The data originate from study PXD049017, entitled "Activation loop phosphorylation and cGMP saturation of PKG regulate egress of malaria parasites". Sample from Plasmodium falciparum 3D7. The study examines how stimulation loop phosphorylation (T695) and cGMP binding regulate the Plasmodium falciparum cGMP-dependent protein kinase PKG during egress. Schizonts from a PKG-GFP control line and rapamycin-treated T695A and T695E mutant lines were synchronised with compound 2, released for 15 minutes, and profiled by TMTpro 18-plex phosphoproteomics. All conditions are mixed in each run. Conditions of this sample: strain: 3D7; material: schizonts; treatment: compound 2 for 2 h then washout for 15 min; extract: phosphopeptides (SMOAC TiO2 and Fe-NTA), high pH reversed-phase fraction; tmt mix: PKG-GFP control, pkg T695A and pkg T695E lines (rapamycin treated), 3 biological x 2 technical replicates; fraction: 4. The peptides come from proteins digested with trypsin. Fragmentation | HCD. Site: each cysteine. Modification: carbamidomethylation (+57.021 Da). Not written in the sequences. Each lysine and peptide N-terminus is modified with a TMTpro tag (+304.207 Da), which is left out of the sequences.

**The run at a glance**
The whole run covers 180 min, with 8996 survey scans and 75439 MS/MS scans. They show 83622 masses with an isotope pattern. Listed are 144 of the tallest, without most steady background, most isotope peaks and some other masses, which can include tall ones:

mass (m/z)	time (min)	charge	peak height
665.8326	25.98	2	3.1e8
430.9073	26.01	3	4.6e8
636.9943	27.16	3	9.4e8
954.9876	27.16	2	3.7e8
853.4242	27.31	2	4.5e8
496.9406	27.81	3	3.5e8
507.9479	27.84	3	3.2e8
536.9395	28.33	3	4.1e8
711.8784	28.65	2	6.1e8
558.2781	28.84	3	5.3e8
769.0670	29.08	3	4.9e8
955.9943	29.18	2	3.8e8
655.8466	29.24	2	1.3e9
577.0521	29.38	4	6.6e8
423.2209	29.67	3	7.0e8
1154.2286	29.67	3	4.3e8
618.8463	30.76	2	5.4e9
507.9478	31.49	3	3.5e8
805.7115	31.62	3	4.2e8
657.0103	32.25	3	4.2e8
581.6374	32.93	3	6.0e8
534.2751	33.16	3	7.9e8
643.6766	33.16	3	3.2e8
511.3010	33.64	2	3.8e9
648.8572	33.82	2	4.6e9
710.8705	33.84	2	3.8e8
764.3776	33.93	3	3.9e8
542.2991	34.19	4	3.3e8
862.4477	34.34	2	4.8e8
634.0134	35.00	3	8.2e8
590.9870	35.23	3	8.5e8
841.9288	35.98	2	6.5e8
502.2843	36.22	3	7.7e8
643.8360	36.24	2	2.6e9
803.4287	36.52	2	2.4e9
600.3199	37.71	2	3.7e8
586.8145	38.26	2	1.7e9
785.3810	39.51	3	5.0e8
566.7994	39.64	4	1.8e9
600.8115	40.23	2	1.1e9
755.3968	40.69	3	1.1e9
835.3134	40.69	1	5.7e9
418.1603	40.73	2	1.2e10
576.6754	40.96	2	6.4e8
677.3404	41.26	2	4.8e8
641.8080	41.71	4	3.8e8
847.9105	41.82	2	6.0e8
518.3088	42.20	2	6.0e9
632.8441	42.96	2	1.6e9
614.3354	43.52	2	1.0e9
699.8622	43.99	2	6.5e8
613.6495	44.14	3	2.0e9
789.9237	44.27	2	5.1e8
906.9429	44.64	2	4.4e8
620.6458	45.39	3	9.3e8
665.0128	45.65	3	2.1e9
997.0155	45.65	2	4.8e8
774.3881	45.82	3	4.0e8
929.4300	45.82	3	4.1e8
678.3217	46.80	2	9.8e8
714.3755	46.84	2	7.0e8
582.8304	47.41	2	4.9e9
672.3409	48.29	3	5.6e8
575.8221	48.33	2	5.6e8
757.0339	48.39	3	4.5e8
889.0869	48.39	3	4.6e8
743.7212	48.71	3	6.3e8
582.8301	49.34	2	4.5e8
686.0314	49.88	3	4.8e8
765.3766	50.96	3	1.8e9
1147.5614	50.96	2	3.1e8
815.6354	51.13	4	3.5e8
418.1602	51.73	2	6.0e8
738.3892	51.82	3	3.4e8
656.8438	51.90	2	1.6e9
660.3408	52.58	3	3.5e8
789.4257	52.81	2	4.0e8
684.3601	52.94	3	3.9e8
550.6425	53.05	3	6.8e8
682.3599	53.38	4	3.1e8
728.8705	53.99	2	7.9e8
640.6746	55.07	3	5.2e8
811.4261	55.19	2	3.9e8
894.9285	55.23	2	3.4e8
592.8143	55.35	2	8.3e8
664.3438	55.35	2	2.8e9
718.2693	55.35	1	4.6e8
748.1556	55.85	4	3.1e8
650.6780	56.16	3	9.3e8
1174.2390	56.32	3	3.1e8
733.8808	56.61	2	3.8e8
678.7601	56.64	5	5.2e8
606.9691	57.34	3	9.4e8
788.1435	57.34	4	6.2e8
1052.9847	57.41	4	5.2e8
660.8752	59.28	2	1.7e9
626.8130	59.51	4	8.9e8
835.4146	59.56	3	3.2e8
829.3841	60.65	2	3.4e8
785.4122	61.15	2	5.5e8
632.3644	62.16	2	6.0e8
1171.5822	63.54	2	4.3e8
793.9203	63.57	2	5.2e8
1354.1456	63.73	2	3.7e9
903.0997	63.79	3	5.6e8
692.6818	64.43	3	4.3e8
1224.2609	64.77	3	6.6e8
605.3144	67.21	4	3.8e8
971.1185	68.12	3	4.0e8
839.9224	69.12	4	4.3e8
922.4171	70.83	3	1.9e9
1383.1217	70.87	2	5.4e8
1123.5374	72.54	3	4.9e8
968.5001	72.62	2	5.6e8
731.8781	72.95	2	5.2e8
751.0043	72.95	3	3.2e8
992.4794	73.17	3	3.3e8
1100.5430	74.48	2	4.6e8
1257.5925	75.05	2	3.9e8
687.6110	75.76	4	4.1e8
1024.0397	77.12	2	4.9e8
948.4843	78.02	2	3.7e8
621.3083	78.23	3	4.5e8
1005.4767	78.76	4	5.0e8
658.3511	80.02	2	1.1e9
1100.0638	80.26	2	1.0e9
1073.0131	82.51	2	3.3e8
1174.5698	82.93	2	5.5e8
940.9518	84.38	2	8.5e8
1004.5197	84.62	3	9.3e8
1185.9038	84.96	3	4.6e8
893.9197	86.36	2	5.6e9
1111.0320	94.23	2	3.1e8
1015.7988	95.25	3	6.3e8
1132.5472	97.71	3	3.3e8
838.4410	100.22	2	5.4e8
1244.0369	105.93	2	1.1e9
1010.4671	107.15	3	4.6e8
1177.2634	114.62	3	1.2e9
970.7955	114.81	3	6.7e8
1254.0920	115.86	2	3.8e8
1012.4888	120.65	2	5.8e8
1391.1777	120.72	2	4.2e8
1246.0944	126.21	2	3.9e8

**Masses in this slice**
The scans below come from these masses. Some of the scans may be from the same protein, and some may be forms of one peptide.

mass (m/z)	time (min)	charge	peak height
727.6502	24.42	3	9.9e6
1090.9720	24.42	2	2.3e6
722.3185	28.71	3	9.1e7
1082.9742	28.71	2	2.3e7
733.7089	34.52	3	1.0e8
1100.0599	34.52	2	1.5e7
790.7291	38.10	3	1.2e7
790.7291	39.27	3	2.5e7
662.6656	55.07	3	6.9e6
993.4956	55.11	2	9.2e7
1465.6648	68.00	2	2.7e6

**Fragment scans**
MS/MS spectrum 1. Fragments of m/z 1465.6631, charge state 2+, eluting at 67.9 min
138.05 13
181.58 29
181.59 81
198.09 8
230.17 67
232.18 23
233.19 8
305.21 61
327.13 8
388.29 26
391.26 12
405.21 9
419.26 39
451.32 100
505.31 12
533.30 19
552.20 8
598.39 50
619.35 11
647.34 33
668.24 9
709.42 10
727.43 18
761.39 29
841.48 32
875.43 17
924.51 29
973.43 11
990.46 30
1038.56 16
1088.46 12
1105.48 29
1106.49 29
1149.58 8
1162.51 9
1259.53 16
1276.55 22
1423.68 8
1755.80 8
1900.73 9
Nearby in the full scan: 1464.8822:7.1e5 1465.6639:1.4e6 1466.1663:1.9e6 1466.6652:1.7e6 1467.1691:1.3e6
Leading candidate: NNNNNDDGNINYQNT[+79.9663]NEFK
Estimated confidence: confident
Labelled peaks: 305.21 = tag ion, 391.26 = a1, 419.26 = b1, 451.32 = y1, 505.31 = a2, 533.30 = b2, 598.39 = y2, 619.35 = a3, 647.34 = b3, 709.42 = y3-H2O, 727.43 = y3, 761.39 = b4, 841.48 = y4, 875.43 = b5, 924.51 = y5-H3PO4, 973.43 = b6-NH3, 990.46 = b6, 1038.56 = y6-H3PO4, 1088.46 = b7-NH3, 1105.48 = b7, 1106.49 = b7+i, 1162.51 = b8, 1259.53 = b9-NH3, 1276.55 = b9

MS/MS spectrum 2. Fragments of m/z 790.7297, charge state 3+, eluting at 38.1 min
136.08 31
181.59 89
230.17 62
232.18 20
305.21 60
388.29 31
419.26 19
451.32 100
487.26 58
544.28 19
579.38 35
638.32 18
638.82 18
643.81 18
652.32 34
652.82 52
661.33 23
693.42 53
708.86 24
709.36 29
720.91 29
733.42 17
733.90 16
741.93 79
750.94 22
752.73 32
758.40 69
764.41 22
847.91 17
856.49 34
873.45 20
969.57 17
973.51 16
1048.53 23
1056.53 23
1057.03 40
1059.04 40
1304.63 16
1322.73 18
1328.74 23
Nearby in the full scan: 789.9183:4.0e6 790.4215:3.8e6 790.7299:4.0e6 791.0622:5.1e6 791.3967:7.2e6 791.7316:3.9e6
Leading candidate: NNRSNT[+79.9663]NSELYNQK
Estimated confidence: fairly confident
Lower-ranked matches: NNRS[+79.9663]NTNSELYNQK, doubtful
Labelled peaks for the first candidate: 136.08 = immonium Y, 305.21 = tag ion, 419.26 = b1, 451.32 = y1, 487.26 = b6-H3PO4(2+), 544.28 = b7-H3PO4(2+), 579.38 = y2, 652.32 = b9-H3PO4(2+), 652.82 = b9-H3PO4(2+)+i, 693.42 = y3, 708.86 = b10-H3PO4(2+), 709.36 = b10-H3PO4(2+)+i, 856.49 = y4, 873.45 = b5-NH3, 969.57 = y5, 973.51 = b6-H3PO4

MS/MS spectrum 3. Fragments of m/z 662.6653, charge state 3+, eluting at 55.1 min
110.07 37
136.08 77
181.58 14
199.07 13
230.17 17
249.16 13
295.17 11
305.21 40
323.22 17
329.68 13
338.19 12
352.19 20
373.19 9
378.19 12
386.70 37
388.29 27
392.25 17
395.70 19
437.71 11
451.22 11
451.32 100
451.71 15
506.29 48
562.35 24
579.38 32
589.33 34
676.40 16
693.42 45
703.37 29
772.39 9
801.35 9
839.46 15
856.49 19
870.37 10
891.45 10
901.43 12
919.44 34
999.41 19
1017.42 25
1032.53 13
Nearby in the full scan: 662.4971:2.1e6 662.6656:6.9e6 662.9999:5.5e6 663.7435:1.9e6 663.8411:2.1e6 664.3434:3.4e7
Against scan 2, the neutral mass is about 384.19 Da lighter. Recurring here: that scan's y1, y2, y3 and y4.
Leading candidate: SNT[+79.9663]NSELYNQK
Estimated confidence: confident
Labelled peaks: 136.08 = immonium Y, 305.21 = tag ion, 392.25 = b1, 451.32 = y1, 506.29 = b2, 562.35 = y2-NH3, 579.38 = y2, 589.33 = b3-H3PO4, 676.40 = y3-NH3, 693.42 = y3, 703.37 = b4-H3PO4, 801.35 = b4, 839.46 = y4-NH3, 856.49 = y4, 870.37 = b5-H2O, 919.44 = b6-H3PO4, 999.41 = b6-H2O, 1017.42 = b6, 1032.53 = b7-H3PO4

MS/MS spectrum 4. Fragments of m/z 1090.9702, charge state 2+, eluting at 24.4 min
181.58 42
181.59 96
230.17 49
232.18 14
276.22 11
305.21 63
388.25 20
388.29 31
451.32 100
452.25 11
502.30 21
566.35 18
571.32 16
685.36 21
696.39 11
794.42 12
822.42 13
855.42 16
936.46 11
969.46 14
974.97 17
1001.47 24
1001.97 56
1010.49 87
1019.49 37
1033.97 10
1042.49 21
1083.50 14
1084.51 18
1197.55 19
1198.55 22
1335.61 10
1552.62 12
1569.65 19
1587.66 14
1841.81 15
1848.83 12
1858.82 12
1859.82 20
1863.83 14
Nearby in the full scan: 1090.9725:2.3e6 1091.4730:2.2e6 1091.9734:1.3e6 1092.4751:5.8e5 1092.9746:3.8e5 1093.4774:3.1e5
Leading candidate: M[+15.9949]NS[+79.9663]NHNNNCEDK
Estimated confidence: confident
Labelled peaks: 305.21 = tag ion, 451.32 = y1, 452.25 = b1, 502.30 = b2-CH4SO, 566.35 = y2, 855.42 = y4, 969.46 = y5, 1083.50 = y6, 1084.51 = y6+i, 1197.55 = y7, 1198.55 = y7+i

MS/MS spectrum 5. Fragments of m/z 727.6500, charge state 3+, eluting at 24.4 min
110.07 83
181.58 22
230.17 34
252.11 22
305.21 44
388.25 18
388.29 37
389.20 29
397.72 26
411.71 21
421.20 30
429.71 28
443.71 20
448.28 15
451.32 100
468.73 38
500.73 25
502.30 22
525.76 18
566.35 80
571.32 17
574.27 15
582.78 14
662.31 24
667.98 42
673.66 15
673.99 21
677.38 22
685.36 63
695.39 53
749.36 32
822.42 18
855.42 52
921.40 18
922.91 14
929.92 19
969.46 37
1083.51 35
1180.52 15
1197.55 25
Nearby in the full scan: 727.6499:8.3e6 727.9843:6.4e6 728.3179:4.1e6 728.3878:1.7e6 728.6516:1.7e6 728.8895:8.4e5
Same neutral mass as scan 4, at another charge and at about the same time. Shared peaks include that scan's y1, y2, y4, y5, y6 and y7.
Leading candidate: M[+15.9949]NS[+79.9663]NHNNNCEDK
Estimated confidence: confident
Labelled peaks: 110.07 = immonium H, 252.11 = int NH, 305.21 = tag ion, 443.71 = b5-H3PO4(2+), 451.32 = y1, 500.73 = b6-H3PO4(2+), 502.30 = b2-CH4SO, 566.35 = y2, 677.38 = y3-H2O, 695.39 = y3, 749.36 = b4-H3PO4, 855.42 = y4, 969.46 = y5, 1083.51 = y6, 1180.52 = y7-NH3, 1197.55 = y7

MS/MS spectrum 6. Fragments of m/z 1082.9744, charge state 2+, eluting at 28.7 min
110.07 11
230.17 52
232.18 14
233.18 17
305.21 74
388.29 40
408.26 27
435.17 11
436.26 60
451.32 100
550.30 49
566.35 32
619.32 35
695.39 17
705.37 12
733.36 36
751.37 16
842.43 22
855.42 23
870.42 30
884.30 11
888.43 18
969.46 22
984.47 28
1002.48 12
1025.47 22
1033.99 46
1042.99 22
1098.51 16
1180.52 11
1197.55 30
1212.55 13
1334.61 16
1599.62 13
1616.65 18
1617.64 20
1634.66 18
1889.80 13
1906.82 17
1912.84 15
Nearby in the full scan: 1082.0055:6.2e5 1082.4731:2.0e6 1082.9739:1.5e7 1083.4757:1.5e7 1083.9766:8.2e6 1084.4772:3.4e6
Relative to scan 4, this peptide measures about 15.99 Da lighter. The peaks in common include that scan's y1, y2, y4, y5 and y7. Moved by the same mass: scan 4's b1 to 436.26.
Leading candidate: MNS[+79.9663]NHNNNCEDK
Estimated confidence: confident
Labelled peaks: 110.07 = immonium H, 305.21 = tag ion, 408.26 = a1, 436.26 = b1, 451.32 = y1, 550.30 = b2, 566.35 = y2, 619.32 = b3-H3PO4, 695.39 = y3, 733.36 = b4-H3PO4, 855.42 = y4, 870.42 = b5-H3PO4, 969.46 = y5, 984.47 = b6-H3PO4, 1033.99 = precursor-H3PO4(2+), 1098.51 = b7-H3PO4, 1180.52 = y7-NH3, 1197.55 = y7, 1212.55 = b8-H3PO4, 1334.61 = y8, 1616.65 = b11-H3PO4, 1617.64 = b11-H3PO4+i

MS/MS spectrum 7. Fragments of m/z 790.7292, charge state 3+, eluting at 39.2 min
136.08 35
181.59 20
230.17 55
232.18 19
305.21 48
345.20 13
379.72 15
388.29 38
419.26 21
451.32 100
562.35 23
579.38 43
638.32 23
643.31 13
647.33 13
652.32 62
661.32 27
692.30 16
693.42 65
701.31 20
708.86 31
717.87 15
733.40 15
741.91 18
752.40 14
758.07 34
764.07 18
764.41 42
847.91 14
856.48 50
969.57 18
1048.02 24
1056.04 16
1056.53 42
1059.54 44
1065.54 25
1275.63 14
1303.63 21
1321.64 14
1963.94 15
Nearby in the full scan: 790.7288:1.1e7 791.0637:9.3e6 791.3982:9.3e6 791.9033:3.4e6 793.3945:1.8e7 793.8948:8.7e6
The same precursor as scan 2. A modification may sit on another residue here, which would move the fragments between the two sites. The peaks in common include scan 2's b1, y1, y2, y3, y4 and y5.
Leading candidate: NNRS[+79.9663]NTNSELYNQK
Estimated confidence: fairly confident
Lower-ranked matches: NNRSNT[+79.9663]NSELYNQK, doubtful; NNRSNTNS[+79.9663]ELYNQK, doubtful
Labelled peaks for the first candidate: 136.08 = immonium Y, 305.21 = tag ion, 345.20 = b3(2+), 379.72 = b4-H3PO4(2+), 419.26 = b1, 451.32 = y1, 562.35 = y2-NH3, 579.38 = y2, 652.32 = b9-H3PO4(2+), 692.30 = b9-H2O(2+), 693.42 = y3, 701.31 = b9(2+), 708.86 = b10-H3PO4(2+), 758.07 = precursor-H3PO4(3+), 856.48 = y4, 969.57 = y5, 1303.63 = b9-H3PO4

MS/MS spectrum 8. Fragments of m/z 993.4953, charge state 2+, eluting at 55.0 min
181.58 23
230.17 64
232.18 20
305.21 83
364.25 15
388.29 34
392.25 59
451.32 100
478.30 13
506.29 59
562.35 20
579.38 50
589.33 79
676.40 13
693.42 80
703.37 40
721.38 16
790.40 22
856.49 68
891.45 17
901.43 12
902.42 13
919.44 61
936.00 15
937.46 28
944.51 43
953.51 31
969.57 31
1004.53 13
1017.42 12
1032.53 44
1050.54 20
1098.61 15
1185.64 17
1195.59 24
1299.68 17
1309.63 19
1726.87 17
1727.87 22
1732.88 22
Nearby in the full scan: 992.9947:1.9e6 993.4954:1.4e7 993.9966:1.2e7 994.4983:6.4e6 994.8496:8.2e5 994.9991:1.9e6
Same neutral mass as scan 3, in a different charge state and at about the same time. Recurring here: scan 3's b1, b2, b6, y1, y2, y3 and y4.
Leading candidate: SNT[+79.9663]NSELYNQK
Estimated confidence: leaning
Lower-ranked matches: SNTNS[+79.9663]ELYNQK, doubtful
Labelled peaks for the first candidate: 305.21 = tag ion, 364.25 = a1, 392.25 = b1, 451.32 = y1, 478.30 = a2, 506.29 = b2, 562.35 = y2-NH3, 579.38 = y2, 589.33 = b3-H3PO4, 676.40 = y3-NH3, 693.42 = y3, 703.37 = b4-H3PO4, 790.40 = b5-H3PO4, 856.49 = y4, 919.44 = b6-H3PO4, 944.51 = precursor-H3PO4(2+), 969.57 = y5, 1017.42 = b6, 1032.53 = b7-H3PO4, 1098.61 = y6, 1185.64 = y7, 1195.59 = b8-H3PO4, 1299.68 = y8, 1309.63 = b9-H3PO4

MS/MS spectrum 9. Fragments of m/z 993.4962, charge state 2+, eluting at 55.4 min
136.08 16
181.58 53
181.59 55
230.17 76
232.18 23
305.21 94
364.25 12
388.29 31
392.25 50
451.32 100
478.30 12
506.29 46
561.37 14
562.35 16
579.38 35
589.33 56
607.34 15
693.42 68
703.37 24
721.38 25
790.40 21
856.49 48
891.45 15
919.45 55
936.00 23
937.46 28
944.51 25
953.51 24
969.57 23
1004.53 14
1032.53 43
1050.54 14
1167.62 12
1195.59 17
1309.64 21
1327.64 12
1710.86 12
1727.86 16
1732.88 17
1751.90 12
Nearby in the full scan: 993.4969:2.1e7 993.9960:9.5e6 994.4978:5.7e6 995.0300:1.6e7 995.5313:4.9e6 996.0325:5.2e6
Same neutral mass as scan 3, at another charge and at about the same time. A modification may sit on another residue here, which would move the fragments between the two sites. Recurring here: scan 3's b1, b2, y1, y2, y3 and y4.
Leading candidate: SNTNS[+79.9663]ELYNQK
Estimated confidence: confident
Labelled peaks: 136.08 = immonium Y, 305.21 = tag ion, 364.25 = a1, 392.25 = b1, 451.32 = y1, 478.30 = a2, 506.29 = b2, 561.37 = y2-H2O, 562.35 = y2-NH3, 579.38 = y2, 589.33 = b3-H2O, 607.34 = b3, 693.42 = y3, 703.37 = b4-H2O, 721.38 = b4, 790.40 = b5-H3PO4, 856.49 = y4, 919.45 = b6-H3PO4, 944.51 = precursor-H3PO4(2+), 969.57 = y5, 1032.53 = b7-H3PO4, 1195.59 = b8-H3PO4, 1309.64 = b9-H3PO4

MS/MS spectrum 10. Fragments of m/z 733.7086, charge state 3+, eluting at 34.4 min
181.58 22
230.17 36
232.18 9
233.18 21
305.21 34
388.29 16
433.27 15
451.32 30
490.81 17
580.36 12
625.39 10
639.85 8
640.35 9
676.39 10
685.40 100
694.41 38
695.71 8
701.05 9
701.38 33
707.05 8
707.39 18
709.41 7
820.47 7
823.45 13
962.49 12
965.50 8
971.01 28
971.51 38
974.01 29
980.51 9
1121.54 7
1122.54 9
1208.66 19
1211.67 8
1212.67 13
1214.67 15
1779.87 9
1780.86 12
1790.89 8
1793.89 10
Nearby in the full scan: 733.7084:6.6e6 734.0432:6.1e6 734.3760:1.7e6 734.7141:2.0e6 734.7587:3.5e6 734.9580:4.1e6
Leading candidate: QKDNS[+79.9663]DNEEK
Estimated confidence: confident
Labelled peaks: 305.21 = tag ion, 433.27 = b1, 451.32 = y1, 490.81 = b3(2+), 580.36 = y2, 639.85 = b6-H3PO4(2+), 640.35 = b6-H3PO4(2+)+i, 701.05 = precursor-H3PO4(3+), 709.41 = y3, 823.45 = y4, 1121.54 = y7-H3PO4, 1122.54 = y7-H3PO4+i

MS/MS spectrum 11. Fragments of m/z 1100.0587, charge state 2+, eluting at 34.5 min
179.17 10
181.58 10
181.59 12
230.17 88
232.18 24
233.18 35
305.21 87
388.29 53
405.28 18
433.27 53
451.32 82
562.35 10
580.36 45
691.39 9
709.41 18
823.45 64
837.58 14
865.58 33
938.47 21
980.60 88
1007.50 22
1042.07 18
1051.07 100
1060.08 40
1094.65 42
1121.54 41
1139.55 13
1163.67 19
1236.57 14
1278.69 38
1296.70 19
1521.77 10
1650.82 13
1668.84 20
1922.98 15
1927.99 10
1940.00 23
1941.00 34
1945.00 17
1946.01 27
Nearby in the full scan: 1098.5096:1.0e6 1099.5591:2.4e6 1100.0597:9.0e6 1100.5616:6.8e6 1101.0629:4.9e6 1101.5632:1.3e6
Same neutral mass as scan 10, at another charge and at about the same time. Recurring here: scan 10's b1, y1, y2, y3 and y4.
Leading candidate: QKDNS[+79.9663]DNEEK
Estimated confidence: confident
Labelled peaks: 305.21 = tag ion, 405.28 = a1, 433.27 = b1, 451.32 = y1, 562.35 = y2-H2O, 580.36 = y2, 691.39 = y3-H2O, 709.41 = y3, 823.45 = y4, 837.58 = a2, 865.58 = b2, 938.47 = y5, 980.60 = b3, 1007.50 = y6-H3PO4, 1051.07 = precursor-H3PO4(2+), 1094.65 = b4, 1121.54 = y7-H3PO4, 1163.67 = b5-H3PO4, 1236.57 = y8-H3PO4, 1278.69 = b6-H3PO4, 1521.77 = b8-H3PO4, 1650.82 = b9-H3PO4

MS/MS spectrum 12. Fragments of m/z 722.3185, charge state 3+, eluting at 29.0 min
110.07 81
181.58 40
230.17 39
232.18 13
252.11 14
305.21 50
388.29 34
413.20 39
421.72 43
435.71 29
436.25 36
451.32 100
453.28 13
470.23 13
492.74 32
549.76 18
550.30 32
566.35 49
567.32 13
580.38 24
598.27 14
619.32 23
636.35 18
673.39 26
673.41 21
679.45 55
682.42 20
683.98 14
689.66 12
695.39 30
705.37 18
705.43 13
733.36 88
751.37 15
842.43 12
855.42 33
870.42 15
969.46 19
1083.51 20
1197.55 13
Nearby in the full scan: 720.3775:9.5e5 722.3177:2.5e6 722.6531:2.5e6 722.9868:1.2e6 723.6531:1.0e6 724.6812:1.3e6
The same neutral mass as scan 6, in a different charge state and at about the same time. Recurring here: scan 6's b1, b2, y1, y2, y3, y4, y5 and y7.
Leading candidate: MNS[+79.9663]NHNNNCEDK
Estimated confidence: confident
Labelled peaks: 110.07 = immonium H, 252.11 = int NH, 305.21 = tag ion, 435.71 = b5-H3PO4(2+), 436.25 = b1, 451.32 = y1, 492.74 = b6-H3PO4(2+), 549.76 = b7-H3PO4(2+), 550.30 = b2, 566.35 = y2, 619.32 = b3-H3PO4, 689.66 = precursor-H3PO4(3+), 695.39 = y3, 733.36 = b4-H3PO4, 855.42 = y4, 870.42 = b5-H3PO4, 969.46 = y5, 1083.51 = y6, 1197.55 = y7

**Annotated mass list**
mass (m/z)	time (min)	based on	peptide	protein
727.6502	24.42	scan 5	M[+15.9949]NS[+79.9663]NHNNNCEDK	Eukaryotic translation initation factor 4 gamma (C0H5B1)
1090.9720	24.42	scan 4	M[+15.9949]NS[+79.9663]NHNNNCEDK	Eukaryotic translation initation factor 4 gamma (C0H5B1)
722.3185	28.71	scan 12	MNS[+79.9663]NHNNNCEDK	Eukaryotic translation initation factor 4 gamma (C0H5B1)
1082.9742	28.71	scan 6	MNS[+79.9663]NHNNNCEDK	Eukaryotic translation initation factor 4 gamma (C0H5B1)
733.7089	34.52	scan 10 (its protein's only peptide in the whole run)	QKDNS[+79.9663]DNEEK	peptidylprolyl isomerase (Q8I5S8) (rests on one peptide)
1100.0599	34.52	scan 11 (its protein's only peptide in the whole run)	QKDNS[+79.9663]DNEEK	peptidylprolyl isomerase (Q8I5S8) (rests on one peptide)
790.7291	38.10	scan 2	NNRSNT[+79.9663]NSELYNQK (site uncertain)	Eukaryotic translation initation factor 4 gamma (C0H5B1)
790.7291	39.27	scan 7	NNRS[+79.9663]NTNSELYNQK (site uncertain)	Eukaryotic translation initation factor 4 gamma (C0H5B1)
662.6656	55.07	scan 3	SNT[+79.9663]NSELYNQK	Eukaryotic translation initation factor 4 gamma (C0H5B1)
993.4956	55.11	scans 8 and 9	SNTNS[+79.9663]ELYNQK	Eukaryotic translation initation factor 4 gamma (C0H5B1)
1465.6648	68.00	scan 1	NNNNNDDGNINYQNT[+79.9663]NEFK	Eukaryotic translation initation factor 4 gamma (C0H5B1)

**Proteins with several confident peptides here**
- Scans 1, 2, 3, 4, 5, 6, 7, 8, 9 and 12: 4 peptides of Eukaryotic translation initation factor 4 gamma (PF3D7_1312900, C0H5B1). These scans cover residues 46-59, 64-75 and 255-273 of its 1255 residues.